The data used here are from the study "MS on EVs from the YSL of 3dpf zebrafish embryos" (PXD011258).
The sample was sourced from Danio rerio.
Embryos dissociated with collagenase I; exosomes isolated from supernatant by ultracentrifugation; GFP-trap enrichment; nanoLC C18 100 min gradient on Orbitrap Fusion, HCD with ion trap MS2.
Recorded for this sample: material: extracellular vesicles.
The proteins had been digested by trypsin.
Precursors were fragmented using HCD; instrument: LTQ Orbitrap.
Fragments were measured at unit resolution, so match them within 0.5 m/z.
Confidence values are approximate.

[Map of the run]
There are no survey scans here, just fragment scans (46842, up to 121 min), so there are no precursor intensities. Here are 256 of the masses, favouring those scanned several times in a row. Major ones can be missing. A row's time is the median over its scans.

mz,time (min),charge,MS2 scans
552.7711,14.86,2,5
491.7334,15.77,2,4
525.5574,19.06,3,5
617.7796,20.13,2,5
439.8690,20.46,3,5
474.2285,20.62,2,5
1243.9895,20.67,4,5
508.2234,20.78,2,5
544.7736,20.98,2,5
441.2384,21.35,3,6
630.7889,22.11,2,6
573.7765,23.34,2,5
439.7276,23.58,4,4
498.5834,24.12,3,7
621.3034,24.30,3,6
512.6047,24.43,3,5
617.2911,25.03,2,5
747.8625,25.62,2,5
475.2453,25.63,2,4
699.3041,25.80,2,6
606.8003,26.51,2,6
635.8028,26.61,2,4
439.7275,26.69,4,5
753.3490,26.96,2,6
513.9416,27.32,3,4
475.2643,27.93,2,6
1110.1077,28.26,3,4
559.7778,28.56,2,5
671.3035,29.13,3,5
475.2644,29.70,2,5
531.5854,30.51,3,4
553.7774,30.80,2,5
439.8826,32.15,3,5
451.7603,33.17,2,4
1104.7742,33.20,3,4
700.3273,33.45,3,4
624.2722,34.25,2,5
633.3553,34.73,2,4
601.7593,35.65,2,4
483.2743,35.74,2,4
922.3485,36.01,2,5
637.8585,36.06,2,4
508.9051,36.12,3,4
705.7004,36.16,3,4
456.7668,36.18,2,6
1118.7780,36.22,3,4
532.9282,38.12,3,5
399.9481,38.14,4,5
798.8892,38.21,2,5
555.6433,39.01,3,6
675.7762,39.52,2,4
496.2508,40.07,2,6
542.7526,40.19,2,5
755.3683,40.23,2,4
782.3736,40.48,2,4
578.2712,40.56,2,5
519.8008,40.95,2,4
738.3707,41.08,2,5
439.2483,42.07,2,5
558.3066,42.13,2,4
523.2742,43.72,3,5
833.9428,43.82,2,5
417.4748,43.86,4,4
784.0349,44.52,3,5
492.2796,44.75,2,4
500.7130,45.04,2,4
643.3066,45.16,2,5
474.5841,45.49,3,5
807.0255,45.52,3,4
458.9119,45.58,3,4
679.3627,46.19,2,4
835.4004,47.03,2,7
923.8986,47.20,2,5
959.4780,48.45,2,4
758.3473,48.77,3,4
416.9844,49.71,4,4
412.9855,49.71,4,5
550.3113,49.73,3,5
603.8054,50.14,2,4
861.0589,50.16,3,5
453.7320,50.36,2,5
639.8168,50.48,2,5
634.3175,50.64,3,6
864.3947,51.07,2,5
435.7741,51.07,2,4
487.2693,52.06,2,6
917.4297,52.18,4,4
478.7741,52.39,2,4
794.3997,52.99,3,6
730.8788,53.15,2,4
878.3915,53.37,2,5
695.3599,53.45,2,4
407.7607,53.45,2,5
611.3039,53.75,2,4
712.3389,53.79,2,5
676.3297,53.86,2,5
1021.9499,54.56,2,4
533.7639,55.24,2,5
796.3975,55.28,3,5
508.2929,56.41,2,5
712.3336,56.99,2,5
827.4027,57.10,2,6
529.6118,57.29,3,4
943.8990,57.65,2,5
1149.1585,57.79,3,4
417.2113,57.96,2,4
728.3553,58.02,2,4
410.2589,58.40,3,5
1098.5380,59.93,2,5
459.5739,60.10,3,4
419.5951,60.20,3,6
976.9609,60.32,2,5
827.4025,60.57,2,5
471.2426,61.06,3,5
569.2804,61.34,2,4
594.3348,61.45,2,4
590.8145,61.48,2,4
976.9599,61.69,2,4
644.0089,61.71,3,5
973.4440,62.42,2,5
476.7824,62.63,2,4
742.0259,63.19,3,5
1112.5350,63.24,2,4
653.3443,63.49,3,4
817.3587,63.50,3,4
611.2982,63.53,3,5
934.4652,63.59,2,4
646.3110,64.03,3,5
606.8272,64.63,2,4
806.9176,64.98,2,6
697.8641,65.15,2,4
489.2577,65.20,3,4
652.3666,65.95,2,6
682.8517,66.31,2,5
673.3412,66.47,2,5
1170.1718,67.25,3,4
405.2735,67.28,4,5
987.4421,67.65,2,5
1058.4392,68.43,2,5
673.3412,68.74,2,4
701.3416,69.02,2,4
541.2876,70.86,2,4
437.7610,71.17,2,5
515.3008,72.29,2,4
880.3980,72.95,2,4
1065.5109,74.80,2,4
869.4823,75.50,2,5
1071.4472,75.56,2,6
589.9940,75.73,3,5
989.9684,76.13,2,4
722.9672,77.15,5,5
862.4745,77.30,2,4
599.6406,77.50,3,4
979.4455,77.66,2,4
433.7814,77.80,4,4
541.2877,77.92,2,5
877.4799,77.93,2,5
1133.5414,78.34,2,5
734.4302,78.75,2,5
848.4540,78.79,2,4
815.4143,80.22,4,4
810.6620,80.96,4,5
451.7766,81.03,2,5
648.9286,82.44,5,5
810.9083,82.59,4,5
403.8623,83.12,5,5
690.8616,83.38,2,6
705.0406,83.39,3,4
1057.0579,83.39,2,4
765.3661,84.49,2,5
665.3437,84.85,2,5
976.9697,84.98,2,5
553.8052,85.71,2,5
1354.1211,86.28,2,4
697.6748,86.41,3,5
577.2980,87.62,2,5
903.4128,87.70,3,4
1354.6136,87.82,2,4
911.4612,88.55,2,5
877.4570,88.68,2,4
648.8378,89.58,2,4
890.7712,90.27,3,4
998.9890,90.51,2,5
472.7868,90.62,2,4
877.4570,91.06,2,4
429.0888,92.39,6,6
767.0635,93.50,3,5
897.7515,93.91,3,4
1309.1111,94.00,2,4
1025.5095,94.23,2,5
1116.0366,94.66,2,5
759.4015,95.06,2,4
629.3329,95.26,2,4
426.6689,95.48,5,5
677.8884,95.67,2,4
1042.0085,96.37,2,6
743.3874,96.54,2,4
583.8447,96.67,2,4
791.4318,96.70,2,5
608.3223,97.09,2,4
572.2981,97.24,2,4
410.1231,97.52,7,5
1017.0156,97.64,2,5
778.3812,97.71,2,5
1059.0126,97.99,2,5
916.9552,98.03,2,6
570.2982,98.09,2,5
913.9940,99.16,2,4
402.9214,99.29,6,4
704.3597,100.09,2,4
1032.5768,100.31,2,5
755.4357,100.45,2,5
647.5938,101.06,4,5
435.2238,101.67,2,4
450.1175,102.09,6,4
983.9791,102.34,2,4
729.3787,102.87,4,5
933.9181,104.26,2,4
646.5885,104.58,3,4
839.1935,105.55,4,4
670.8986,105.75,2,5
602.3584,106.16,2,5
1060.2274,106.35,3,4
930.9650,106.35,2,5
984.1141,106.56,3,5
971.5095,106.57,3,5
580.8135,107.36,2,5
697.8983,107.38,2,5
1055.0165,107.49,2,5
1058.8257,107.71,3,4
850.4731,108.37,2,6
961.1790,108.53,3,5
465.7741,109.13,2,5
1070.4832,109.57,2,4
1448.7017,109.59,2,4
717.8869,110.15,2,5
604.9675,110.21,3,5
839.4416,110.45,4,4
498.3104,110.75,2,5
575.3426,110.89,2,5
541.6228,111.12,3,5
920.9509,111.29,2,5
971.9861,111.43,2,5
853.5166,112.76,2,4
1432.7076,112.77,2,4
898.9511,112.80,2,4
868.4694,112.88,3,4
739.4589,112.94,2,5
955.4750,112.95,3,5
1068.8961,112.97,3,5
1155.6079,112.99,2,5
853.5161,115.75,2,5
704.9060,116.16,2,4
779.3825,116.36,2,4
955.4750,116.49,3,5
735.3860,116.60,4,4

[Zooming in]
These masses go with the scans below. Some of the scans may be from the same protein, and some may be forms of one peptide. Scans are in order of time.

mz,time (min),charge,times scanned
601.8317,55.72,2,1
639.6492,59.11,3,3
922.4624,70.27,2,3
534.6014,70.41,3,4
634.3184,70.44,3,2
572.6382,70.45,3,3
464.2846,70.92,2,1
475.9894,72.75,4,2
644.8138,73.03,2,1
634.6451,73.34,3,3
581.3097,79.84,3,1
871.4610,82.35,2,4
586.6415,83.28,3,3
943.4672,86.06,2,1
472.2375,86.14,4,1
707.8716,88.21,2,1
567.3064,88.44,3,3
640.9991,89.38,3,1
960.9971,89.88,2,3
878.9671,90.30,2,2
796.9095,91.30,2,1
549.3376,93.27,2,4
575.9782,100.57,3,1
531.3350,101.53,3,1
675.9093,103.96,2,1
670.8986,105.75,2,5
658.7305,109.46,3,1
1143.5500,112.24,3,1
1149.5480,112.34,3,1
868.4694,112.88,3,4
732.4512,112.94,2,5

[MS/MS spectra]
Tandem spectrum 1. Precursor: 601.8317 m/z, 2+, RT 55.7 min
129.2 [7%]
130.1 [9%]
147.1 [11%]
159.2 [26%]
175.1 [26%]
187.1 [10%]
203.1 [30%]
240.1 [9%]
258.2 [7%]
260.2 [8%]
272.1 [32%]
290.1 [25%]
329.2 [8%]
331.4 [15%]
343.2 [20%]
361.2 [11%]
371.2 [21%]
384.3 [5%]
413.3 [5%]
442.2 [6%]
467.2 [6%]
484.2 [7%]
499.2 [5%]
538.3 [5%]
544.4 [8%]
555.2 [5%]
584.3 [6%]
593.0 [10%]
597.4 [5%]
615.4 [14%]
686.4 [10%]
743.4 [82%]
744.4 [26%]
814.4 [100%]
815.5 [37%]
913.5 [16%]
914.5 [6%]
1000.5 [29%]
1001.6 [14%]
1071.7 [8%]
Fragment assignments: 129.2 y1-H2O | 130.1 y1-NH3 | 147.1 y1 | 175.1 a2 | 203.1 b2 | 260.2 y2 | 272.1 b3-H2O | 290.1 b3 | 331.4 y3 | 361.2 a4 | 371.2 b4-H2O | 413.3 y4-NH3 | 442.2 b5-H2O | 499.2 b6-H2O | 544.4 y5 | 593.0 parent-H2O²⁺ | 597.4 y6-H2O | 615.4 y6 | 686.4 y7 | 743.4 y8 | 744.4 y8 13C | 814.4 y9 | 815.5 y9 13C | 913.5 y10 | 914.5 y10 13C | 1000.5 y11 | 1001.6 y11 13C | 1071.7 y12
Proposed peptide: MASVAGAANVAIK
Certainty: confident
Protein: Vitellogenin 1 (vtg1, Q1LWN2)

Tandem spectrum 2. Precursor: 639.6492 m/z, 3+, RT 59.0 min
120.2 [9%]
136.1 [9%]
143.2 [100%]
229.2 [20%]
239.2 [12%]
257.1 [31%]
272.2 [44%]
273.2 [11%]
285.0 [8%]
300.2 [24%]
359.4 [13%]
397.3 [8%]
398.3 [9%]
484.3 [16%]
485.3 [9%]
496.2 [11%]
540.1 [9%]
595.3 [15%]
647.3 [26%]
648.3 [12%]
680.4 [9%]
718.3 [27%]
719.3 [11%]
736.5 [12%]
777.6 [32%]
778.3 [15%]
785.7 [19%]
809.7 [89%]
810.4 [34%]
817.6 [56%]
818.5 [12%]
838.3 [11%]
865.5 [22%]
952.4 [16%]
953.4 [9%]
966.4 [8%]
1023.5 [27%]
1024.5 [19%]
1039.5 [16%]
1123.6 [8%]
Fragment assignments: 136.1 imm. Y | 143.2 a1 | 272.2 a2 | 300.2 b2 | 397.3 y3 | 398.3 b6²⁺ | 484.3 y4 | 540.1 y14³⁺ | 647.3 y5 | 648.3 y5 13C | 718.3 y6 | 719.3 y6 13C | 778.3 b6-NH3 | 809.7 y14²⁺ | 865.5 y7 | 952.4 y8 | 953.4 y8 13C | 1023.5 y9 | 1024.5 y9 13C
Proposed peptide: (cam)-IEPNM(ox)HVASFAYSHIK
Certainty: likely
Other possibilities: IE(cam)PNM(ox)HVASFAYSHIK - unlikely
Same sequence; the site is what is uncertain.
Protein: Vitellogenin 1 (vtg1, Q1LWN2), if the peptide is right

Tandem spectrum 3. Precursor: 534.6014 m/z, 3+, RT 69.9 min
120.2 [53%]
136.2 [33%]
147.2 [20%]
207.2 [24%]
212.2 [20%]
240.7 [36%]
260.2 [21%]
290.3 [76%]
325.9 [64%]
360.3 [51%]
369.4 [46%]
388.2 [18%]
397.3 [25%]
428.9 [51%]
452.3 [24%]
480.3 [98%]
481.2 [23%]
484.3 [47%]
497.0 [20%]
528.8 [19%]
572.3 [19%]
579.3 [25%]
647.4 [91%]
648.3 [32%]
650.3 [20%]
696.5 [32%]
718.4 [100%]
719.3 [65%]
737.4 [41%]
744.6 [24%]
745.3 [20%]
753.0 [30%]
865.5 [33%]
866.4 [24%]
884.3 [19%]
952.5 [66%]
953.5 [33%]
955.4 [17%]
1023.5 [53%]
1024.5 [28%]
Fragment assignments: 120.2 imm. F | 136.2 imm. Y | 147.2 y1 | 212.2 b2 | 240.7 b4²⁺ | 260.2 y2 | 290.3 b5²⁺ | 325.9 b6²⁺ | 369.4 b7²⁺ | 397.3 y3 | 452.3 a4 | 480.3 b4 | 481.2 b4 13C | 484.3 y4 | 528.8 parent-H2O³⁺ | 579.3 b5 | 647.4 y5 | 648.3 y5 13C | 650.3 b6 | 718.4 y6 | 737.4 b7 | 753.0 y13²⁺ | 865.5 y7 | 884.3 b8 | 952.5 y8 | 953.5 y8 13C | 955.4 b9 | 1023.5 y9 | 1024.5 y9 13C
Proposed peptide: PNMHVASFAYSHIK
Certainty: confident
Protein: Vitellogenin 1 (vtg1, Q1LWN2)

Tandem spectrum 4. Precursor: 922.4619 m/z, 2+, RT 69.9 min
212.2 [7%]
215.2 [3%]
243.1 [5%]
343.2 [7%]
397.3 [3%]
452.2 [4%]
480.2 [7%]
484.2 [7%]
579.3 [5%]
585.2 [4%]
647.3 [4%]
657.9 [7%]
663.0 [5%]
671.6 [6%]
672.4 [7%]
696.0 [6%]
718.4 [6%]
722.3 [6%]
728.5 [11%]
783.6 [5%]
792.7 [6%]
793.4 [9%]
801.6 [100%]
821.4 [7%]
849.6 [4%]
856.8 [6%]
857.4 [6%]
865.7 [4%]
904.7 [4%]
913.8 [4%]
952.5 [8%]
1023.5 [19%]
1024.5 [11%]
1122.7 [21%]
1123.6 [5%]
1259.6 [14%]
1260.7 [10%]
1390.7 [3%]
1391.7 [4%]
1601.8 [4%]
Compared with scan 3, this peptide measures about 242.13 Da heavier. Shared peaks include that scan's y3, y4, y5, y6, y8 and y9. Shifted by that mass: scan 3's b4 to 722.3 (b6 here), b5 to 821.4 (b7 here).
Fragment assignments: 215.2 a2 | 397.3 y3 | 484.2 y4 | 585.2 b5 | 647.3 y5 | 696.0 y12²⁺ | 718.4 y6 | 722.3 b6 | 793.4 a7 | 801.6 y14²⁺ | 821.4 b7 | 952.5 y8 | 1023.5 y9 | 1024.5 y9 13C | 1122.7 y10 | 1123.6 y10 13C | 1259.6 y11 | 1260.7 y11 13C | 1390.7 y12 | 1391.7 y12 13C | 1601.8 y14
Proposed peptide: IEPNMHVASFAYSHIK
Certainty: confident
Protein: Vitellogenin 1 (vtg1, Q1LWN2)

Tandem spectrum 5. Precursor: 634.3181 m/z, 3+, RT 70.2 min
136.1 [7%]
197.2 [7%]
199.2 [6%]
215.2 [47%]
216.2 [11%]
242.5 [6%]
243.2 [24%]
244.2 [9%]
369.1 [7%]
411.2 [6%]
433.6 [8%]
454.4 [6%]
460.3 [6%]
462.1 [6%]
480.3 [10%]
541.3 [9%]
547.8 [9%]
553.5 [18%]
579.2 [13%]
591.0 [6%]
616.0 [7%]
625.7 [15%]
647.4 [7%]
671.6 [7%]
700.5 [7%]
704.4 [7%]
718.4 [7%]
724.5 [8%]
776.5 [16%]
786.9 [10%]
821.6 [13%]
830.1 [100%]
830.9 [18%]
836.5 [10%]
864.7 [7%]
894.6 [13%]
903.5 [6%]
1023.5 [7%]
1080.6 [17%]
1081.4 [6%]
Fragment assignments: none
Proposed peptide: unknown

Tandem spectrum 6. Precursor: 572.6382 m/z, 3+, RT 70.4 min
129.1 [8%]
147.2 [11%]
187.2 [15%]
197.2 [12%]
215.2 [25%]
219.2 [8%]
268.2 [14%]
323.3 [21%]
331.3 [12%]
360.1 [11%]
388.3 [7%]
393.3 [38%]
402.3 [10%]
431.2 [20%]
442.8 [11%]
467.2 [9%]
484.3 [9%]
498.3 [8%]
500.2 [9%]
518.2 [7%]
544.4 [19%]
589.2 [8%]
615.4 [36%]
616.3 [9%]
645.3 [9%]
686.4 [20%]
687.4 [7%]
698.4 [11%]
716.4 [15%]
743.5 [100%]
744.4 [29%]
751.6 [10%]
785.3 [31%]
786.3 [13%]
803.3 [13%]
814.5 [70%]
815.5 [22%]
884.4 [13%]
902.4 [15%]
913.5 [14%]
Against scan 1, the neutral mass is about 513.24 Da heavier. The peaks in common include that scan's y1, y3, y5, y6, y7, y8, y9 and y10. Shifted by that mass: that scan's b2 to 716.4 (b7 here), b3 to 803.3 (b8 here).
Fragment assignments: 129.1 y1-H2O | 147.2 y1 | 187.2 a2 | 197.2 b2-H2O | 215.2 b2 | 268.2 b3-H2O | 323.3 b6²⁺ | 331.3 y3 | 402.3 b8²⁺ | 442.8 b9-H2O²⁺ | 498.3 b5 | 544.4 y5 | 615.4 y6 | 616.3 y6 13C | 645.3 b6 | 686.4 y7 | 687.4 y7 13C | 698.4 b7-H2O | 716.4 b7 | 743.5 y8 | 744.4 y8 13C | 751.6 y16²⁺ | 785.3 b17²⁺ or b8-H2O | 803.3 b8 | 814.5 y9 | 815.5 y9 13C | 884.4 b9-H2O | 902.4 b9 | 913.5 y10
Proposed peptide: ITAPDM(ox)ASVAGAANVAIK
Certainty: likely
Other possibilities: ITAPDMSSVAGAANVAIK - unlikely
The evidence is split between these peptides.
Protein: Vitellogenin 1 (vtg1, Q1LWN2), if the peptide is right

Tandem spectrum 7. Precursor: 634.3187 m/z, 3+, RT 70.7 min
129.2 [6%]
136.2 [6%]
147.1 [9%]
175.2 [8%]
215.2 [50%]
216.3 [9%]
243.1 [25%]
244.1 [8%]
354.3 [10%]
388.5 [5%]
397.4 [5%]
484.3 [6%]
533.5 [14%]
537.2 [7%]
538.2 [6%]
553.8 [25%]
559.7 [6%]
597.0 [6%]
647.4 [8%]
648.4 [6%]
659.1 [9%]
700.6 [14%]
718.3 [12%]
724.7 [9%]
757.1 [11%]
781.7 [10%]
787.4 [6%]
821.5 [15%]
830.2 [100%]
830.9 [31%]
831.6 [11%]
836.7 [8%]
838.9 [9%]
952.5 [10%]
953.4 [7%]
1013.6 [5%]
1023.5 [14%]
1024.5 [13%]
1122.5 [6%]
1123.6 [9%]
Relative to scan 4, this peptide measures about 57.03 Da heavier. The peaks in common include scan 4's y3, y4, y5, y6, y8, y9 and y10. Moved by the same mass, divided by the ion's charge: scan 4's y12²⁺ to 724.7, y14²⁺ to 830.2.
Fragment assignments: 129.2 y1-H2O | 136.2 imm. Y | 147.1 y1 | 215.2 a2 | 243.1 b2 | 397.4 y3 | 484.3 y4 | 553.8 y14³⁺ | 647.4 y5 | 659.1 y11²⁺ | 700.6 b12-H2O²⁺ | 718.3 y6 | 724.7 y12²⁺ | 781.7 y13²⁺ | 821.5 b14²⁺ | 830.2 y14²⁺ | 952.5 y8 | 953.4 y8 13C | 1023.5 y9 | 1122.5 y10
Proposed peptide: IEPNMH(cam)VASFAYSHIK
Certainty: likely
Other possibilities: IEPNM(cam)HVASFAYSHIK - unlikely
Same sequence; the site is what is uncertain.
Protein: Vitellogenin 1 (vtg1, Q1LWN2)

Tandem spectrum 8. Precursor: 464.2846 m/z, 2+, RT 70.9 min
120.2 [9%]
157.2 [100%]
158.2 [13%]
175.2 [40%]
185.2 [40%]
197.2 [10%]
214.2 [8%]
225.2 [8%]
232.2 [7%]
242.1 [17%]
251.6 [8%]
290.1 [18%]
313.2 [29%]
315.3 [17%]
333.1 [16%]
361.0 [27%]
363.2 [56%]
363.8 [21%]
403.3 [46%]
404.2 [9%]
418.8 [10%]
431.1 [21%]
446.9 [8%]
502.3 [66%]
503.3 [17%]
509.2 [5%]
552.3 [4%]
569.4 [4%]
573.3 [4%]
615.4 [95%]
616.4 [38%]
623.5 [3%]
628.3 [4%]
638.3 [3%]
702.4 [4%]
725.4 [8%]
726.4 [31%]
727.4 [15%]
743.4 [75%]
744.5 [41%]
Fragment assignments: 157.2 a2 or y1-H2O | 175.2 y1 | 185.2 b2 | 251.6 y4²⁺ | 290.1 y2 | 313.2 b3 | 403.3 y3 | 404.2 y3 13C | 502.3 y4 | 503.3 y4 13C | 615.4 y5 | 616.4 y5 13C | 725.4 y6-H2O | 743.4 y6 | 744.5 y6 13C
Proposed peptide: ALQLVLDR
Certainty: confident
Protein: Vitellogenin 1 (vtg1, Q1LWN2)

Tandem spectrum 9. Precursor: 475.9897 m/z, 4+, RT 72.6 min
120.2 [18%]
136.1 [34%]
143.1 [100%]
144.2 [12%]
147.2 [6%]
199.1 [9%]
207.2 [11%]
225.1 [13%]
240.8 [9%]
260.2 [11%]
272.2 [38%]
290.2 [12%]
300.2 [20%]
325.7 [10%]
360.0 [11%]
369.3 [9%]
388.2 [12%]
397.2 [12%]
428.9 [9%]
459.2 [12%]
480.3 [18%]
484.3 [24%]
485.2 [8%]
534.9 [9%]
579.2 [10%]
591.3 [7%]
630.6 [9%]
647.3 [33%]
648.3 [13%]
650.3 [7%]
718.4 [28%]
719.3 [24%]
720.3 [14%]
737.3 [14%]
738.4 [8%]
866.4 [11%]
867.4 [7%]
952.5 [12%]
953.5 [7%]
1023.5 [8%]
Against scan 4, this peptide measures about 57.02 Da heavier. Shared peaks include scan 4's y4, y5, y6, y8 and y9.
Fragment assignments: 136.1 imm. Y | 143.1 a1 | 147.2 y1 | 199.1 y3²⁺ or b3²⁺ | 260.2 y2 | 272.2 a2 | 300.2 b2 | 397.2 y3 or b3 | 484.3 y4 | 485.2 y4 13C | 534.9 y14³⁺ | 630.6 y11²⁺ | 647.3 y5 | 648.3 y5 13C | 718.4 y6 | 866.4 y15²⁺ | 952.5 y8 | 953.5 y8 13C | 1023.5 y9
Proposed peptide: (cam)-IEPNMHVASFAYSHIK
Certainty: likely
Protein: Vitellogenin 1 (vtg1, Q1LWN2), if the peptide is right

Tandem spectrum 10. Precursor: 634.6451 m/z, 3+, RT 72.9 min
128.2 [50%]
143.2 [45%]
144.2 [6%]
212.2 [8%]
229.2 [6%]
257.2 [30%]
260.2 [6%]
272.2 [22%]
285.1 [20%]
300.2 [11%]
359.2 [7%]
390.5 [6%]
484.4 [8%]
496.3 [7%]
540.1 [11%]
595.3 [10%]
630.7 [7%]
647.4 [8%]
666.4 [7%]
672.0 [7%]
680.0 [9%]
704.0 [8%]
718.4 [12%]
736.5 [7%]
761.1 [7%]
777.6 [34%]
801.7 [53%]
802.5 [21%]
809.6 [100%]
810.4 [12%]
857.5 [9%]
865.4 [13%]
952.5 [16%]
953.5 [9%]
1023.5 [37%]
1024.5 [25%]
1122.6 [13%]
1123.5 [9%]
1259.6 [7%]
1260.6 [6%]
Against scan 4, the neutral mass is about 58.00 Da heavier. The peaks in common include scan 4's y4, y5, y6, y8, y9, y10 and y11.
Fragment assignments: 128.2 a1 | 143.2 b2²⁺ | 257.2 a2 | 260.2 y2 | 285.1 b2 | 484.4 y4 | 496.3 b4 | 540.1 y14³⁺ | 630.7 y11²⁺ | 647.4 y5 | 704.0 y12²⁺ | 718.4 y6 | 761.1 y13²⁺ | 809.6 y14²⁺ | 865.4 y7 | 952.5 y8 | 953.5 y8 13C | 1023.5 y9 | 1024.5 y9 13C | 1122.6 y10 | 1123.5 y10 13C | 1259.6 y11 | 1260.6 y11 13C
Proposed peptide: (ac)-IEPNM(ox)HVASFAYSHIK
Certainty: probable
Protein: Vitellogenin 1 (vtg1, Q1LWN2)

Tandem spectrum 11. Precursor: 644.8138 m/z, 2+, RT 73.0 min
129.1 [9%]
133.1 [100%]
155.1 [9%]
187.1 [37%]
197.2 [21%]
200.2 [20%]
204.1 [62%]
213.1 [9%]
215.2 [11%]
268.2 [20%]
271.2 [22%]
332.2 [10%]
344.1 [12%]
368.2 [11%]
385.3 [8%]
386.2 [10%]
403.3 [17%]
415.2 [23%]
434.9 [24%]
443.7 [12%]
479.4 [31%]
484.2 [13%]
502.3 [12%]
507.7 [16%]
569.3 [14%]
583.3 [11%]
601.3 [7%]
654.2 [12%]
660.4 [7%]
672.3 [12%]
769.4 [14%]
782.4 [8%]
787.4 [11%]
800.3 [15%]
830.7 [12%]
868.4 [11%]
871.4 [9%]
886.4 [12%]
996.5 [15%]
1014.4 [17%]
Fragment assignments: 133.1 y1 | 187.1 a2 | 197.2 b2-H2O | 204.1 y2 | 215.2 b2 | 268.2 b3-H2O | 332.2 y4 | 385.3 y5-H2O | 386.2 y5-NH3 | 403.3 y5 | 484.2 y6-H2O | 502.3 y6 | 601.3 a6 | 660.4 y8 | 672.3 a7 | 769.4 b8-H2O | 787.4 b8 | 868.4 b9-H2O | 886.4 b9 | 996.5 b11-H2O | 1014.4 b11
Proposed peptide: ITAPDMASVAGAAN
Certainty: confident
Protein: Vitellogenin 1 (vtg1, Q1LWN2)

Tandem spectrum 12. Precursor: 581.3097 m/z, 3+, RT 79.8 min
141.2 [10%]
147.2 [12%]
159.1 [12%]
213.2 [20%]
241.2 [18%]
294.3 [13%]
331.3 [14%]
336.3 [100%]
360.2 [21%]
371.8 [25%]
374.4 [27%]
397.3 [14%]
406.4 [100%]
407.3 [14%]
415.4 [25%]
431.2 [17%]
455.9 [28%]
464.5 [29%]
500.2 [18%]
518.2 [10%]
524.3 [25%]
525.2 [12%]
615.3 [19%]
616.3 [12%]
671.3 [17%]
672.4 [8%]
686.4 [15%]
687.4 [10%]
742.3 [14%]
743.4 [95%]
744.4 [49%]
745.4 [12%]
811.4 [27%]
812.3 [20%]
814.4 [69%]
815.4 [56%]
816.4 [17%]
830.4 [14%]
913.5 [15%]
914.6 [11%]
Compared with scan 1, this peptide measures about 539.26 Da heavier. Shared peaks include scan 1's y1, y3, y6, y7, y8, y9 and y10. Shifted by that mass: that scan's b2 to 742.3 (b7 here).
Fragment assignments: 147.2 y1 | 213.2 a2 | 241.2 b2 | 294.3 b3-H2O | 331.3 y3 | 336.3 b6²⁺ | 455.9 b9-H2O²⁺ | 500.2 b10²⁺ | 524.3 b5 | 615.3 y6 | 671.3 b6 | 672.4 b6 13C | 686.4 y7 | 742.3 b7 | 743.4 y8 | 744.4 y8 13C | 811.4 b8-H2O | 814.4 y9 | 913.5 y10 | 914.6 y10 13C
Proposed peptide: (+26)-ITAPDM(ox)ASVAGAANVAIK
Certainty: likely
Protein: Vitellogenin 1 (vtg1, Q1LWN2), if the peptide is right

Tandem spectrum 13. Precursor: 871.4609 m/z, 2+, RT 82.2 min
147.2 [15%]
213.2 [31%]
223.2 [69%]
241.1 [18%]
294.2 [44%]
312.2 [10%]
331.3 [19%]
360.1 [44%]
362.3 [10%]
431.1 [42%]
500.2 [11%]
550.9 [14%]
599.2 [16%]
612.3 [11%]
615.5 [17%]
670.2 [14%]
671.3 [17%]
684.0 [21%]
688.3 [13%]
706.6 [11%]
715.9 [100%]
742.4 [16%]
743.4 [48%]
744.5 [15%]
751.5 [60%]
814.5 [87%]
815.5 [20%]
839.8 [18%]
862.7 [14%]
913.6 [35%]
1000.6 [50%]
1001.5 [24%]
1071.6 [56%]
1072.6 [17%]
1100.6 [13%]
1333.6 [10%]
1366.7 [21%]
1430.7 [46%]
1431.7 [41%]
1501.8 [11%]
Against scan 1, the neutral mass is about 539.26 Da heavier. Recurring here: scan 1's y1, y3, y6, y8, y9, y10, y11 and y12. Shifted by that mass: that scan's b2 to 742.4 (b7 here).
Fragment assignments: 147.2 y1 | 213.2 a2 | 223.2 b2-H2O | 241.1 b2 | 294.2 b3-H2O | 312.2 b3 | 331.3 y3 | 615.5 y6 | 671.3 b6 | 715.9 y15²⁺ | 742.4 b7 | 743.4 y8 | 744.5 y8 13C | 751.5 y16²⁺ | 814.5 y9 | 815.5 y9 13C | 862.7 parent-H2O²⁺ | 913.6 y10 | 1000.6 y11 | 1001.5 y11 13C | 1071.6 y12 | 1072.6 y12 13C | 1333.6 y14 | 1430.7 y15 | 1431.7 y15 13C | 1501.8 y16
Proposed peptide: (+26)-ITAPDM(ox)ASVAGAANVAIK
Certainty: possible
Protein: Vitellogenin 1 (vtg1, Q1LWN2), if the peptide is right

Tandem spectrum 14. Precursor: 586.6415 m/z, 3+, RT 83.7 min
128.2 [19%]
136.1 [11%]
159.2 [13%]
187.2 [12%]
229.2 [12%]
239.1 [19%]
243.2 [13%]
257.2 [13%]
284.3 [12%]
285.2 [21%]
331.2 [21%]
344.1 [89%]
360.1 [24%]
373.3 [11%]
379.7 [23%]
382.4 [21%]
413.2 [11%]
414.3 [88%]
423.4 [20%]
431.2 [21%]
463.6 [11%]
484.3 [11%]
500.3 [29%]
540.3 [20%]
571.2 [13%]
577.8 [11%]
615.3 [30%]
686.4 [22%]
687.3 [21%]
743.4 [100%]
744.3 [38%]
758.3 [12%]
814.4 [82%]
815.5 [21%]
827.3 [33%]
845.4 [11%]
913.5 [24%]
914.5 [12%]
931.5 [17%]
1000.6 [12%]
Compared with scan 1, the neutral mass is about 555.25 Da heavier. The peaks in common include scan 1's y3, y6, y7, y8, y9, y10 and y11. Moved by the same mass: that scan's b2 to 758.3 (b7 here), b3 to 845.4 (b8 here).
Fragment assignments: 239.1 b2-H2O | 243.2 y2-NH3 | 257.2 b2 | 331.2 y3 | 344.1 b6²⁺ or y7²⁺ | 423.4 b8²⁺ | 540.3 b5 | 615.3 y6 | 686.4 y7 | 743.4 y8 | 744.3 y8 13C | 758.3 b7 | 814.4 y9 | 815.5 y9 13C | 827.3 b8-H2O | 845.4 b8 | 913.5 y10 | 914.5 y10 13C | 1000.6 y11
Proposed peptide: (ac)-ITAPDM(ox)ASVAGAANVAIK
Certainty: probable
Protein: Vitellogenin 1 (vtg1, Q1LWN2)

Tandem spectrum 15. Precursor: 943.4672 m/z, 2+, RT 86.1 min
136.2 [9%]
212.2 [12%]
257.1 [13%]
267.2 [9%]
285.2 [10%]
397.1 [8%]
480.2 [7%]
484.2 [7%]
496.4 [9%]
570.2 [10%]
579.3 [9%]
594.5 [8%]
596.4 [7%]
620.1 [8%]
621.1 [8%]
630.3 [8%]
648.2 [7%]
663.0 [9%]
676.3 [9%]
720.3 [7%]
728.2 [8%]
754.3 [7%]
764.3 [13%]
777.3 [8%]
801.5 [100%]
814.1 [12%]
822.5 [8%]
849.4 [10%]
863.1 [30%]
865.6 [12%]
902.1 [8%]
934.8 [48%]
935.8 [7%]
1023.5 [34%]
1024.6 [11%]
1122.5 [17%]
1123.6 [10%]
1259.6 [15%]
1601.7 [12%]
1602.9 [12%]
Compared with scan 10, the neutral mass is about 15.99 Da lighter. Shared peaks include that scan's b2, b4, y4, y7, y9, y10 and y11. Shifted by that mass, divided by the ion's charge: that scan's y14²⁺ to 801.5.
Fragment assignments: 136.2 imm. Y | 257.1 a2 | 267.2 b2-H2O | 285.2 b2 | 397.1 y3 | 484.2 y4 | 496.4 b4 | 764.3 b6 | 801.5 y14²⁺ | 814.1 b14²⁺ | 863.1 b7 | 865.6 y7 | 934.8 parent-H2O²⁺ | 1023.5 y9 | 1024.6 y9 13C | 1122.5 y10 | 1123.6 y10 13C | 1259.6 y11 | 1601.7 y14 | 1602.9 y14 13C
Proposed peptide: (ac)-IEPNMHVASFAYSHIK
Certainty: probable
Protein: Vitellogenin 1 (vtg1, Q1LWN2)

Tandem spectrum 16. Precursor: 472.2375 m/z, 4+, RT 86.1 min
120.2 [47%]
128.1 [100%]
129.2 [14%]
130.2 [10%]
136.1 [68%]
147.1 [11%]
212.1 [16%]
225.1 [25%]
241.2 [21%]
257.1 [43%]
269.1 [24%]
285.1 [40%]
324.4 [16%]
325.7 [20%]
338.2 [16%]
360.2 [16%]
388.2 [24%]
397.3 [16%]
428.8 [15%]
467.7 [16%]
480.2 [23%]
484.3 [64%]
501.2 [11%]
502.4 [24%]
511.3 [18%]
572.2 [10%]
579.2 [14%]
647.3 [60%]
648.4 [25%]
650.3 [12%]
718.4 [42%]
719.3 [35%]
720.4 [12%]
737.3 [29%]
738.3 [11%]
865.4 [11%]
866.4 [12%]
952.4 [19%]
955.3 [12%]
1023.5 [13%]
Same neutral mass as scan 15, at another charge and at about the same time. The peaks in common include scan 15's b2, y3, y4, y7 and y9.
Fragment assignments: 120.2 imm. F | 128.1 a1 | 136.1 imm. Y | 147.1 y1 | 257.1 a2 | 285.1 b2 | 324.4 y5²⁺ | 397.3 y3 | 484.3 y4 | 502.4 b9-H2O²⁺ or y13³⁺ | 511.3 b9²⁺ | 647.3 y5 | 648.4 y5 13C | 718.4 y6 | 865.4 y7 | 866.4 y15²⁺ | 952.4 y8 | 1023.5 y9
Proposed peptide: (ac)-IEPNMHVASFAYSHIK
Certainty: likely
Protein: Vitellogenin 1 (vtg1, Q1LWN2), if the peptide is right

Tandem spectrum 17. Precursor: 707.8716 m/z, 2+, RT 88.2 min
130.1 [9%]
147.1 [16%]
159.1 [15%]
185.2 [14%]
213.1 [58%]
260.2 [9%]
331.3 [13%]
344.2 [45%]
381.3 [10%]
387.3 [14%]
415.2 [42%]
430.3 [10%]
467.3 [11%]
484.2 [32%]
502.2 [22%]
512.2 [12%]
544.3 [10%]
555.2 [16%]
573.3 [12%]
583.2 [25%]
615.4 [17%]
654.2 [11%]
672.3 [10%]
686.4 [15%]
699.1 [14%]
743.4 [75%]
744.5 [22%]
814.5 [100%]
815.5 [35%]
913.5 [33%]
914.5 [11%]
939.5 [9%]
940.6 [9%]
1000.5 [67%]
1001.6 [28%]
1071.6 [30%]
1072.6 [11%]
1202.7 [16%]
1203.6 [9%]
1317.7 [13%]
Compared with scan 1, this peptide measures about 212.08 Da heavier. Shared peaks include that scan's y5, y6, y7, y8, y9, y10, y11 and y12. Shifted by that mass: that scan's b2 to 415.2 (b4 here), b3 to 502.2 (b5 here).
Fragment assignments: 130.1 y1-NH3 | 147.1 y1 | 185.2 a2 | 213.1 b2 | 260.2 y2 | 331.3 y3 | 344.2 b3 | 415.2 b4 | 430.3 y4 | 484.2 b5-H2O | 502.2 b5 | 544.3 y5 | 573.3 a6 | 583.2 b6-H2O | 615.4 y6 | 654.2 b7-H2O | 672.3 b7 | 686.4 y7 | 699.1 parent-H2O²⁺ | 743.4 y8 | 744.5 y8 13C | 814.5 y9 | 815.5 y9 13C | 913.5 y10 | 914.5 y10 13C | 1000.5 y11 | 1001.6 y11 13C | 1071.6 y12 | 1072.6 y12 13C | 1202.7 y13 | 1203.6 y13 13C | 1317.7 y14
Proposed peptide: PDMASVAGAANVAIK
Certainty: confident
Protein: Vitellogenin 1 (vtg1, Q1LWN2)

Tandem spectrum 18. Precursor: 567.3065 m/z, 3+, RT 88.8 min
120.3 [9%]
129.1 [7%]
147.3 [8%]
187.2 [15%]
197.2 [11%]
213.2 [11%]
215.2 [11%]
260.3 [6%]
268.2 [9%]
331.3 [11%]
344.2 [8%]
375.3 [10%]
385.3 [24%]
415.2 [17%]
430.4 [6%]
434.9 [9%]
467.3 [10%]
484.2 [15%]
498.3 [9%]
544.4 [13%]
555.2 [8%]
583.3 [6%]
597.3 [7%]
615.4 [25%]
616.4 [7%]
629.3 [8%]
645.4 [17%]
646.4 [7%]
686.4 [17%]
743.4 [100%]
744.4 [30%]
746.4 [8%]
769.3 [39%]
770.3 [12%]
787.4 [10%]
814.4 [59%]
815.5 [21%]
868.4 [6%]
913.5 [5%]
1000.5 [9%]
Against scan 17, the neutral mass is about 285.17 Da heavier. Recurring here: that scan's y4, y5, y6, y7, y8, y9, y10 and y11. Shifted by that mass: scan 17's b2 to 498.3 (b5 here), b3 to 629.3 (b6 here), b5 to 787.4 (b8 here).
Fragment assignments: 129.1 y1-H2O | 187.2 a2 | 197.2 b2-H2O | 215.2 b2 | 260.3 y2 | 268.2 b3-H2O | 331.3 y3 | 430.4 y4 | 434.9 b9-H2O²⁺ | 498.3 b5 | 544.4 y5 | 597.3 y6-H2O | 615.4 y6 | 616.4 y6 13C | 629.3 b6 | 686.4 y7 | 743.4 y8 | 744.4 y8 13C | 769.3 b8-H2O | 770.3 b8-H2O 13C | 787.4 b8 | 814.4 y9 | 815.5 y9 13C | 868.4 b9-H2O | 913.5 y10 | 1000.5 y11
Proposed peptide: ITAPDMASVAGAANVAIK
Certainty: confident
Protein: Vitellogenin 1 (vtg1, Q1LWN2)

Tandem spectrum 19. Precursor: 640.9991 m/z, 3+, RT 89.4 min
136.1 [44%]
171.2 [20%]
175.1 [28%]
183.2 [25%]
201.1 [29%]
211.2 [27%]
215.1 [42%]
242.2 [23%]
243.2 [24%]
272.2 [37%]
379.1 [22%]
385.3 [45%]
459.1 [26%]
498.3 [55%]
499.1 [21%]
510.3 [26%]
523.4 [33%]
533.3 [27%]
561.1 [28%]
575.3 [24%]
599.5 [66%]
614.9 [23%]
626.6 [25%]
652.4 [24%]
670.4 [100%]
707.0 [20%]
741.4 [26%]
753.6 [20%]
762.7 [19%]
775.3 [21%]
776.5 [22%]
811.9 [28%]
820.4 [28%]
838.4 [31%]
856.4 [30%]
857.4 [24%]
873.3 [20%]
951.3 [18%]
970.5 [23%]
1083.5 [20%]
Fragment assignments: 136.1 imm. Y | 171.2 b2 | 175.1 y1 | 242.2 b3 | 272.2 y2 | 385.3 y3 | 498.3 y4 | 499.1 y4 13C | 510.3 b7-H2O | 533.3 b11²⁺ or y10-H2O²⁺ | 599.5 y5 | 626.6 b13²⁺ | 652.4 y6-H2O | 670.4 y6 | 741.4 y7 | 776.5 y14²⁺ | 820.4 b9-H2O | 838.4 b9 | 856.4 y8 | 951.3 b10 | 970.5 y9 | 1083.5 y10
Proposed peptide: IGAAGSAYM(ox)INDAATILPR
Certainty: confident
Protein: Vitellogenin 1 (vtg1, Q1LWN2)

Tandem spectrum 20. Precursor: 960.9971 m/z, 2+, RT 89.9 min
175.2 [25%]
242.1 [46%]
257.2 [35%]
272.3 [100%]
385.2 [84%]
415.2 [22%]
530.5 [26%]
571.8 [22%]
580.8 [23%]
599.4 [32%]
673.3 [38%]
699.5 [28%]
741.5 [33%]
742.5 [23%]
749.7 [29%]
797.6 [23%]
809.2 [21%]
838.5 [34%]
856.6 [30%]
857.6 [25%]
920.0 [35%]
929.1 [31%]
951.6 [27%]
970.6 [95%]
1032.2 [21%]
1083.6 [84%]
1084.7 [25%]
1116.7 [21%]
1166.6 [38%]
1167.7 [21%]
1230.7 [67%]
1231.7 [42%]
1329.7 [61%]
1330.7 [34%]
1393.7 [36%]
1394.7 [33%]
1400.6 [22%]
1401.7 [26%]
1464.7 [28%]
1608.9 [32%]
Same neutral mass as scan 19, at another charge. Shared peaks include scan 19's y1, y2, y3, y5, y7, y8, y9 and y10.
Fragment assignments: 175.2 y1 | 242.1 b3 | 272.3 y2 | 385.2 y3 | 599.4 y5 | 673.3 b8-H2O | 741.5 y7 | 838.5 b9 | 856.6 y8 | 951.6 b10 | 970.6 y9 | 1083.6 y10 | 1084.7 y10 13C | 1230.7 y11 | 1231.7 y11 13C | 1393.7 y12 | 1394.7 y12 13C | 1464.7 y13 | 1608.9 y15
Proposed peptide: IGAAGSAYM(ox)INDAATILPR
Certainty: confident
Protein: Vitellogenin 1 (vtg1, Q1LWN2)

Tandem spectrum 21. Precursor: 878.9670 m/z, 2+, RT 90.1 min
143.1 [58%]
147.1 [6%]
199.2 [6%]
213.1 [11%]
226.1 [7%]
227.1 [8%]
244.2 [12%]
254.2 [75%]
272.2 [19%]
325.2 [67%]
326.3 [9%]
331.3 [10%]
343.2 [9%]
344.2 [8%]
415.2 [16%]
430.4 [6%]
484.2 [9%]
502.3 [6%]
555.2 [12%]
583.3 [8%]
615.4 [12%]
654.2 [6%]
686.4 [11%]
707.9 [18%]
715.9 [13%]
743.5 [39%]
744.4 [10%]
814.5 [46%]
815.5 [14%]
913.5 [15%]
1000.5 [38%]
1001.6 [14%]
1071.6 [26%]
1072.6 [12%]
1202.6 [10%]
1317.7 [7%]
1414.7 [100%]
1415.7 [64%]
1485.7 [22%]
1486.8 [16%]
Compared with scan 18, the neutral mass is about 57.02 Da heavier. The peaks in common include scan 18's y3, y4, y6, y8, y9, y10 and y11. Moved by the same mass: that scan's b2 to 272.2, b5 to 555.2.
Fragment assignments: 143.1 a1 | 147.1 y1 | 244.2 a2 | 254.2 b2-H2O | 272.2 b2 | 325.2 b3-H2O | 331.3 y3 | 343.2 b3 | 430.4 y4 | 555.2 b5 | 615.4 y6 | 686.4 y7 or b6 | 707.9 y15²⁺ | 743.5 y8 | 744.4 y8 13C | 814.5 y9 | 815.5 y9 13C | 913.5 y10 | 1000.5 y11 | 1001.6 y11 13C | 1071.6 y12 | 1072.6 y12 13C | 1202.6 y13 | 1317.7 y14 | 1414.7 y15 | 1415.7 y15 13C | 1485.7 y16 | 1486.8 y16 13C
Proposed peptide: (cam)-ITAPDMASVAGAANVAIK
Certainty: possible
Protein: Vitellogenin 1 (vtg1, Q1LWN2), if the peptide is right

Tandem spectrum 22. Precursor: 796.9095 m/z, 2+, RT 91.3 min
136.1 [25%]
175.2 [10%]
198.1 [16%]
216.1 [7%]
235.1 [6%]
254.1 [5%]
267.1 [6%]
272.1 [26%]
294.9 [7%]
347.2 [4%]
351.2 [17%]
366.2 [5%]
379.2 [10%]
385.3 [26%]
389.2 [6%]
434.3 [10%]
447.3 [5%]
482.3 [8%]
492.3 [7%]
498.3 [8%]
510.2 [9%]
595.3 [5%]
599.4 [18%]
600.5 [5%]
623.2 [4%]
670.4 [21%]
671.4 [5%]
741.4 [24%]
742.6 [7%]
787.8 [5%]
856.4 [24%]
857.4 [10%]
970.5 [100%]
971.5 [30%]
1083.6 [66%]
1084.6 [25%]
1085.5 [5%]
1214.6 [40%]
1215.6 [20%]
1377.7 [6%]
Against scan 19, this peptide measures about 328.17 Da lighter. The peaks in common include scan 19's y3, y4, y5, y6, y7, y8, y9 and y10. Shifted by that mass: scan 19's b9 to 510.2 (b5 here), b10 to 623.2 (b6 here).
Fragment assignments: 136.1 imm. Y | 175.2 y1 | 198.1 b3-H2O | 216.1 b3 | 254.1 y2-H2O | 272.1 y2 | 351.2 a4 | 379.2 b4 | 385.3 y3 | 482.3 a5 | 492.3 b5-H2O | 498.3 y4 | 510.2 b5 | 595.3 a6 | 599.4 y5 | 600.5 y5 13C | 623.2 b6 | 670.4 y6 | 671.4 y6 13C | 741.4 y7 | 742.6 y7 13C | 787.8 parent-H2O²⁺ | 856.4 y8 | 857.4 y8 13C | 970.5 y9 | 971.5 y9 13C | 1083.6 y10 | 1084.6 y10 13C | 1214.6 y11 | 1215.6 y11 13C | 1377.7 y12
Proposed peptide: GSAYMINDAATILPR
Certainty: confident
Protein: Vitellogenin 1 (vtg1, Q1LWN2)

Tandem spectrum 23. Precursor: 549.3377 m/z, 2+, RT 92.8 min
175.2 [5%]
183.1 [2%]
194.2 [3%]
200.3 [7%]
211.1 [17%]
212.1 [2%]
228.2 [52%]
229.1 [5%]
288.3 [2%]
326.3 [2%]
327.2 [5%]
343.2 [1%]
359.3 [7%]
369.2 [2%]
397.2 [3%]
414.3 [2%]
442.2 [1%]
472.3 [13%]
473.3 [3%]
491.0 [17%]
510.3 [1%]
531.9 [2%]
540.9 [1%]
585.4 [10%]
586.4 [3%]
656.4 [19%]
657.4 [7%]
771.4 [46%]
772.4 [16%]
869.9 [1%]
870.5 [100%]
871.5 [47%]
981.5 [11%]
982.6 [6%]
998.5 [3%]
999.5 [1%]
Fragment assignments: 175.2 y1 | 200.3 a2 | 211.1 b2-NH3 | 228.2 b2 | 288.3 y2 | 327.2 b3 | 359.3 y3 | 442.2 b4 | 472.3 y4 | 473.3 y4 13C | 491.0 y9-H2O²⁺ | 585.4 y5 | 586.4 y5 13C | 656.4 y6 | 657.4 y6 13C | 771.4 y7 | 772.4 y7 13C | 870.5 y8 | 871.5 y8 13C | 981.5 y9-NH3 | 982.6 y9-NH3 13C | 998.5 y9 | 999.5 y9 13C
Proposed peptide: VQVDAILALR
Certainty: confident
Protein: Vitellogenin 1 (vtg1, Q1LWN2)

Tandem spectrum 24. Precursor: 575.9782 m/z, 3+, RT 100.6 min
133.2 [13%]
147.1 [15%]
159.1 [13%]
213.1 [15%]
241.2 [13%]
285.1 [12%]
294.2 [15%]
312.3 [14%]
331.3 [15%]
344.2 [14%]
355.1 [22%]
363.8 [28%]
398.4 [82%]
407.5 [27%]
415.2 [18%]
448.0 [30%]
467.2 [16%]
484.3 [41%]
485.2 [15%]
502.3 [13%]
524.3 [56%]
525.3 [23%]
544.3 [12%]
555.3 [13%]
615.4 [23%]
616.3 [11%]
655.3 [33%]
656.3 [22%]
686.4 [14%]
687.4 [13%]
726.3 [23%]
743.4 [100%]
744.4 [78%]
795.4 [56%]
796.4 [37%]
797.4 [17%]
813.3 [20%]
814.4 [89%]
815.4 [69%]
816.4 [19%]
Against scan 18, the neutral mass is about 26.02 Da heavier. Shared peaks include scan 18's y3, y5, y6, y7, y8 and y9. Shifted by that mass: scan 18's b2 to 241.2, b5 to 524.3, b6 to 655.3, b8 to 813.3.
Fragment assignments: 147.1 y1 | 213.1 a2 | 241.2 b2 | 294.2 b3-H2O | 312.3 b3 | 331.3 y3 | 448.0 b9-H2O²⁺ | 524.3 b5 | 525.3 b5 13C | 544.3 y5 | 615.4 y6 | 616.3 y6 13C | 655.3 b6 | 686.4 y7 | 726.3 b7 | 743.4 y8 | 795.4 b8-H2O | 796.4 b8-H2O 13C | 813.3 b8 | 814.4 y9
Proposed peptide: (+26)-ITAPDMASVAGAANVAIK
Certainty: probable
Protein: Vitellogenin 1 (vtg1, Q1LWN2)

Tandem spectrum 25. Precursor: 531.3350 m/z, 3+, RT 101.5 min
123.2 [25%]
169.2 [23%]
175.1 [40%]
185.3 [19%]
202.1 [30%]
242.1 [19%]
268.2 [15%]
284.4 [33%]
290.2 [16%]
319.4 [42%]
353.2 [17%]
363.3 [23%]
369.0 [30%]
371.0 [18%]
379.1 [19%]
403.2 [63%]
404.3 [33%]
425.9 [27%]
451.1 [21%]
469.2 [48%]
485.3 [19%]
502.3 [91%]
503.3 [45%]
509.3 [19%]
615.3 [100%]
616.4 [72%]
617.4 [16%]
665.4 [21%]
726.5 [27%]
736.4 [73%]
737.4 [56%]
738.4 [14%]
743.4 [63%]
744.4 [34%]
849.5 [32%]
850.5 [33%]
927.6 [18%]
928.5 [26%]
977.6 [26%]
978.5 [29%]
Compared with scan 8, this peptide measures about 664.43 Da heavier. The peaks in common include scan 8's y1, y2, y3, y4, y5 and y6. Moved by the same mass: scan 8's b2 to 849.5 (b8 here), b3 to 977.6 (b9 here).
Fragment assignments: 175.1 y1 | 202.1 y3²⁺ | 242.1 b2 | 290.2 y2 | 369.0 b7²⁺ | 403.2 y3 | 469.2 b4 | 485.3 y4-NH3 | 502.3 y4 | 615.3 y5 | 665.4 b6 | 736.4 b7 | 743.4 y6 | 744.4 y6 13C | 849.5 b8 | 927.6 y8 | 977.6 b9
Proposed peptide: KLVQPVALQLVLDR
Certainty: confident
Protein: Vitellogenin 1 (vtg1, Q1LWN2)

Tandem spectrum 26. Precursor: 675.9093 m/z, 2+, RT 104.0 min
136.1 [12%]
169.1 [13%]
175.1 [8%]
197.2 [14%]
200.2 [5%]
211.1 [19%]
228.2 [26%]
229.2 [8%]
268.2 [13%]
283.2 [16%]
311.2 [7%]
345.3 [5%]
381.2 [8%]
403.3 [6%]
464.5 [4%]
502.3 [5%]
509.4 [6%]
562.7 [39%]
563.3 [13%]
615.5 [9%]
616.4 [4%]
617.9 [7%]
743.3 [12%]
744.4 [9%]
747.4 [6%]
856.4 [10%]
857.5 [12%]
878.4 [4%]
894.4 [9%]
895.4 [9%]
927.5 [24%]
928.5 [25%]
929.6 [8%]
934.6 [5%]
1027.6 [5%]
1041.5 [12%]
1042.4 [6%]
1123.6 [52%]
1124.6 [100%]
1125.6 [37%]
Against scan 25, this peptide measures about 241.18 Da lighter. The peaks in common include scan 25's y1, y3, y4, y5, y6 and y8. Moved by the same mass: scan 25's b4 to 228.2 (b2 here).
Fragment assignments: 175.1 y1 | 200.2 a2 | 211.1 b2-NH3 | 228.2 b2 | 403.3 y3 | 464.5 y8²⁺ | 502.3 y4 | 562.7 y10²⁺ | 615.5 y5 | 616.4 y5 13C | 743.3 y6 | 856.4 y7 | 927.5 y8 | 1123.6 y10
Proposed peptide: VQPVALQLVLDR
Certainty: confident
Protein: Vitellogenin 1 (vtg1, Q1LWN2)

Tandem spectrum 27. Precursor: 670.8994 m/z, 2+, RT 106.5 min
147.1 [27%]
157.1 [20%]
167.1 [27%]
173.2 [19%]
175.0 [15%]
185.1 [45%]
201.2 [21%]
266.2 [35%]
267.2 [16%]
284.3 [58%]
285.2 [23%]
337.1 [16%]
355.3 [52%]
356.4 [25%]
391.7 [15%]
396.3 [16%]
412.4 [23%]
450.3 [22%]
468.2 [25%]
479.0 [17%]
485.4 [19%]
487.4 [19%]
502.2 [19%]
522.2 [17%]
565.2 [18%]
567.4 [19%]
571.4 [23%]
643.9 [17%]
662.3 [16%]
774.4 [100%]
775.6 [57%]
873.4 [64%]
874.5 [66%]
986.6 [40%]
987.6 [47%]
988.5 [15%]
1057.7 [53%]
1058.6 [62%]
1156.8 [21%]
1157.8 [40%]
Fragment assignments: 157.1 a2 or y1-H2O | 167.1 b2-H2O | 175.0 y1 | 185.1 b2 | 266.2 b3-H2O | 284.3 b3 | 337.1 b4-H2O | 355.3 b4 | 450.3 b5-H2O | 468.2 b5 | 487.4 y5 | 567.4 b6 | 774.4 y8 | 775.6 y8 13C | 873.4 y9 | 986.6 y10 | 1057.7 y11 | 1156.8 y12
Proposed peptide: PSVALVSSLAGALR
Certainty: confident
Protein: Vitellogenin 1 (vtg1, Q1LWN2)

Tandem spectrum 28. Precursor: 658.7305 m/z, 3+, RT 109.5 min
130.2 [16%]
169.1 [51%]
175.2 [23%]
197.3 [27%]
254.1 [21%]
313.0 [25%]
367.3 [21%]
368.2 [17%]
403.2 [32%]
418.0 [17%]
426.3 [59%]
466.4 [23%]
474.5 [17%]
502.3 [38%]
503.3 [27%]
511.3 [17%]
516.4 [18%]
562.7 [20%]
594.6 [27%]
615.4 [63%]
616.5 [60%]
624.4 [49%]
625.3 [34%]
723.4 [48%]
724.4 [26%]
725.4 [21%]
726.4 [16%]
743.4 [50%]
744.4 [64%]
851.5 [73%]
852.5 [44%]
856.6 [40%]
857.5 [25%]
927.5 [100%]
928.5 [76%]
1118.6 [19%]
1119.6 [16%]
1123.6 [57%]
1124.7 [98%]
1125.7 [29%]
Fragment assignments: 175.2 y1 | 313.0 b5²⁺ | 403.2 y3 | 426.3 b7²⁺ | 474.5 b8²⁺ | 502.3 y4 | 511.3 b4 | 562.7 y10²⁺ or b15³⁺ | 615.4 y5 | 624.4 b5 | 723.4 b6 | 724.4 b6 13C | 743.4 y6 | 851.5 b7 | 852.5 b7 13C | 856.6 y7 | 857.5 y7 13C | 927.5 y8 | 928.5 y8 13C | 1118.6 b10 | 1119.6 b10 13C | 1123.6 y10
Proposed peptide: KEPK(fo)LVQPVALQLVLDR
Certainty: possible
Other possibilities: K(fo)EPKLVQPVALQLVLDR - possible
Same sequence; the site is what is uncertain.
Protein: Vitellogenin 1 (vtg1, Q1LWN2)

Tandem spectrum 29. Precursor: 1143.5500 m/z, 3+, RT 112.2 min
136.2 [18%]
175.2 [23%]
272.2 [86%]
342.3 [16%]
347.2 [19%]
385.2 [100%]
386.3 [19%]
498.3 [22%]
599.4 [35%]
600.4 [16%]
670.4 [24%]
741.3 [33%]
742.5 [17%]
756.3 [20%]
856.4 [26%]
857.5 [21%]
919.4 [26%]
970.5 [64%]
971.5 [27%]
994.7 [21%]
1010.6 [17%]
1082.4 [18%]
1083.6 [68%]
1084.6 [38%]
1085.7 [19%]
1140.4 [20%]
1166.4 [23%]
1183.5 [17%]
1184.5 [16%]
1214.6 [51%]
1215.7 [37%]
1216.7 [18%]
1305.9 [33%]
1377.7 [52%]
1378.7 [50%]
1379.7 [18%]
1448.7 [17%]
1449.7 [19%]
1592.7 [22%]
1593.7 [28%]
Relative to scan 22, this peptide measures about 1835.82 Da heavier. Shared peaks include that scan's y5, y6, y7, y8, y9, y10, y11 and y12.
Fragment assignments: 136.2 imm. Y | 175.2 y1 | 272.2 y2 | 347.2 b3 | 385.2 y3 | 386.3 y3 13C | 498.3 y4 | 599.4 y5 | 600.4 y5 13C | 670.4 y6 | 741.3 y7 | 742.5 y7 13C | 756.3 b6 | 856.4 y8 | 919.4 b7 | 970.5 y9 | 971.5 y9 13C | 1082.4 b8 | 1083.6 y10 | 1084.6 y10 13C | 1166.4 b9-NH3 | 1183.5 b9 | 1184.5 b9 13C | 1214.6 y11 | 1215.7 y11 13C | 1377.7 y12 | 1378.7 y12 13C | 1448.7 y13 | 1449.7 y13 13C | 1592.7 y15
Proposed peptide: AFQMDYYYTPLMIGAAGSAYMINDAATILPR
Certainty: confident
Protein: Vitellogenin 1 (vtg1, Q1LWN2)

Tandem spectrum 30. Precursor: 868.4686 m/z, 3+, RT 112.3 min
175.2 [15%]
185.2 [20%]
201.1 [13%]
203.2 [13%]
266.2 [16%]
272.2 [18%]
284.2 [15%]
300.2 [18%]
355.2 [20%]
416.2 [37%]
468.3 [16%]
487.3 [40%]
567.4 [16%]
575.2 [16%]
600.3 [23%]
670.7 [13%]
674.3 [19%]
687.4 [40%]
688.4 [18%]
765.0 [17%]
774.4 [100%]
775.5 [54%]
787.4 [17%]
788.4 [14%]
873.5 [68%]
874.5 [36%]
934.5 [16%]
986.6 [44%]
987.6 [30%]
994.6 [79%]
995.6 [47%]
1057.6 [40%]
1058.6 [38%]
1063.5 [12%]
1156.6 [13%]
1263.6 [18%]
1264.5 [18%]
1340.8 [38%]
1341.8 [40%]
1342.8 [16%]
Relative to scan 27, the neutral mass is about 1262.60 Da heavier. The peaks in common include scan 27's y1, y5, y8, y9, y10, y11 and y12.
Fragment assignments: 175.2 y1 | 203.2 a2 | 284.2 b3-H2O | 416.2 y4 | 487.3 y5 | 575.2 b5 | 600.3 y6 | 670.7 y14²⁺ | 674.3 b6 | 687.4 y7 | 688.4 y7 13C | 765.0 b14-H2O²⁺ | 774.4 y8 | 775.5 y8 13C | 787.4 b7 | 873.5 y9 | 874.5 y9 13C | 934.5 b8 | 986.6 y10 | 987.6 y10 13C | 1057.6 y11 | 1063.5 b9 | 1156.6 y12 | 1263.6 b11 | 1264.5 b11 13C | 1340.8 y14 | 1341.8 y14 13C
Proposed peptide: MVAC(cam)IVLFEAEPSVALVSSLAGALR
Certainty: confident
Protein: Vitellogenin 1 (vtg1, Q1LWN2)

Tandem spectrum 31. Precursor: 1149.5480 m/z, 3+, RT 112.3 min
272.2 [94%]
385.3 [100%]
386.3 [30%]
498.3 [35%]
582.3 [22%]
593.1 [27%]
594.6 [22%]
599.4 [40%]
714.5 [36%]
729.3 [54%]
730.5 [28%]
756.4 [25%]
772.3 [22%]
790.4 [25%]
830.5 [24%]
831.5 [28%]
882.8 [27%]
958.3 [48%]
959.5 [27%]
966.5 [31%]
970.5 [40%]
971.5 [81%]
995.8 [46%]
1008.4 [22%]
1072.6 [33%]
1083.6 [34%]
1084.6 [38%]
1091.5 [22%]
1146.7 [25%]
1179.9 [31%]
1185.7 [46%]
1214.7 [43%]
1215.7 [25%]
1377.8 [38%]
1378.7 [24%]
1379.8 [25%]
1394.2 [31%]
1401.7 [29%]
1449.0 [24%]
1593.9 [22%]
Fragment assignments: 272.2 y2 | 385.3 y3 | 386.3 y3 13C | 498.3 y4 | 582.3 y5-NH3 | 593.1 b5 | 599.4 y5 | 756.4 b6 | 971.5 y9 | 1083.6 y21²⁺ | 1084.6 y10 | 1378.7 y12 | 1379.8 b25-H2O²⁺ | 1593.9 y15
Proposed peptide: AFQMDYYYTPLM(ox)IGAAGSAYMIN(deam)DAATILPR picked at isotope +1
Certainty: possible
Other possibilities: AFQMDYYYTPLM(ox)IGAAGSAYMINDAATILPR picked at isotope +2 - unlikely; AFQM(ox)DYYYTPLMIGAAGSAYMINDAATILPR picked at isotope +2 - unlikely
Protein: Vitellogenin 1 (vtg1, Q1LWN2)

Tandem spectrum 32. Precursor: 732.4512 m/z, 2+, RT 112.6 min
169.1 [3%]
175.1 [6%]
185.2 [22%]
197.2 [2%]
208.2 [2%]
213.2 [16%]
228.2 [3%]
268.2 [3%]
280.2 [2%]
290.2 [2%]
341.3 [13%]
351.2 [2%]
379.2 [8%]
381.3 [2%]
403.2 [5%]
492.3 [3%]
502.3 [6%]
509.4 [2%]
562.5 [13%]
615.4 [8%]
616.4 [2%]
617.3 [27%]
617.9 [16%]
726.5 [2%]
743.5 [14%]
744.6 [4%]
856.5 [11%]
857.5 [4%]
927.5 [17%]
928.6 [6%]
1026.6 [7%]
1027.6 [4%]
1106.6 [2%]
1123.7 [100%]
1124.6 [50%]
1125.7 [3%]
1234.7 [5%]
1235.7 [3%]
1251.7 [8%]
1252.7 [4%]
Against scan 26, the neutral mass is about 113.08 Da heavier. Shared peaks include that scan's y3, y4, y5, y6, y7, y8, y10 and y10²⁺. Moved by the same mass: scan 26's b2 to 341.3 (b3 here).
Fragment assignments: 175.1 y1 | 185.2 a2 | 213.2 b2 | 290.2 y2 | 341.3 b3 | 403.2 y3 | 502.3 y4 | 562.5 y10²⁺ | 615.4 y5 | 616.4 y5 13C | 617.3 y11-H2O²⁺ | 726.5 y6-NH3 | 743.5 y6 | 744.6 y6 13C | 856.5 y7 | 857.5 y7 13C | 927.5 y8 | 928.6 y8 13C | 1026.6 y9 | 1027.6 y9 13C | 1123.7 y10 | 1124.6 y10 13C | 1234.7 y11-NH3 | 1235.7 y11-NH3 13C | 1251.7 y11 | 1252.7 y11 13C
Proposed peptide: LVQPVALQLVLDR
Certainty: confident
Protein: Vitellogenin 1 (vtg1, Q1LWN2)

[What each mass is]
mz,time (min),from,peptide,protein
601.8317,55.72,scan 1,MASVAGAANVAIK,vtg1
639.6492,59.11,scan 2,(cam)-IEPNM(ox)HVASFAYSHIK (uncertain),"vtg1, if the peptide is right"
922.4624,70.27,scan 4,IEPNMHVASFAYSHIK,vtg1
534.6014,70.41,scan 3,PNMHVASFAYSHIK,vtg1
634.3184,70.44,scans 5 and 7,IEPNMH(cam)VASFAYSHIK (site uncertain),vtg1
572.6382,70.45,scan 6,ITAPDM(ox)ASVAGAANVAIK (uncertain),"vtg1, if the peptide is right"
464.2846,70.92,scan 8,ALQLVLDR,vtg1
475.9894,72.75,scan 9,(cam)-IEPNMHVASFAYSHIK (uncertain),"vtg1, if the peptide is right"
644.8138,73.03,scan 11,ITAPDMASVAGAAN,vtg1
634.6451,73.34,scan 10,(ac)-IEPNM(ox)HVASFAYSHIK,vtg1
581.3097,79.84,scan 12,(+26)-ITAPDM(ox)ASVAGAANVAIK (uncertain),"vtg1, if the peptide is right"
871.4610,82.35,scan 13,(+26)-ITAPDM(ox)ASVAGAANVAIK (uncertain),"vtg1, if the peptide is right"
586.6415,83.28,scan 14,(ac)-ITAPDM(ox)ASVAGAANVAIK,vtg1
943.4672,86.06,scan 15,(ac)-IEPNMHVASFAYSHIK,vtg1
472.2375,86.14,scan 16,(ac)-IEPNMHVASFAYSHIK (uncertain),"vtg1, if the peptide is right"
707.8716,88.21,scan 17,PDMASVAGAANVAIK,vtg1
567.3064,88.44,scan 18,ITAPDMASVAGAANVAIK,vtg1
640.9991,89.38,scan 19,IGAAGSAYM(ox)INDAATILPR,vtg1
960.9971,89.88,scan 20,IGAAGSAYM(ox)INDAATILPR,vtg1
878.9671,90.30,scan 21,(cam)-ITAPDMASVAGAANVAIK (uncertain),"vtg1, if the peptide is right"
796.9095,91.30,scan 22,GSAYMINDAATILPR,vtg1
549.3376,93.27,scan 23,VQVDAILALR,vtg1
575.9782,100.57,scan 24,(+26)-ITAPDMASVAGAANVAIK,vtg1
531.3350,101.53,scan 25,KLVQPVALQLVLDR,vtg1
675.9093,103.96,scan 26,VQPVALQLVLDR,vtg1
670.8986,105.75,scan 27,PSVALVSSLAGALR,vtg1
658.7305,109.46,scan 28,KEPK(fo)LVQPVALQLVLDR (site uncertain),vtg1
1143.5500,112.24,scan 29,AFQMDYYYTPLMIGAAGSAYMINDAATILPR,vtg1
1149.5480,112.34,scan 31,AFQMDYYYTPLM(ox)IGAAGSAYMIN(deam)DAATILPR picked at isotope +1 (modification uncertain),vtg1
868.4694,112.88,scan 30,MVAC(cam)IVLFEAEPSVALVSSLAGALR,vtg1
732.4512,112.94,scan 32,LVQPVALQLVLDR,vtg1

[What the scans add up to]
- Scans 1, 3, 4, 7, 8, 10, 11, 14, 15, 17, 18, 19, 20, 22, 23, 24, 25, 26, 27, 28, 29, 30, 31 and 32: 17 peptides of Vitellogenin 1 (vtg1, Q1LWN2). These scans cover residues 514-523, 528-544, 552-592, 597-614 and 630-660 of its 1362 residues. Scans 2, 6, 9, 12, 13, 16 and 21 may belong here too.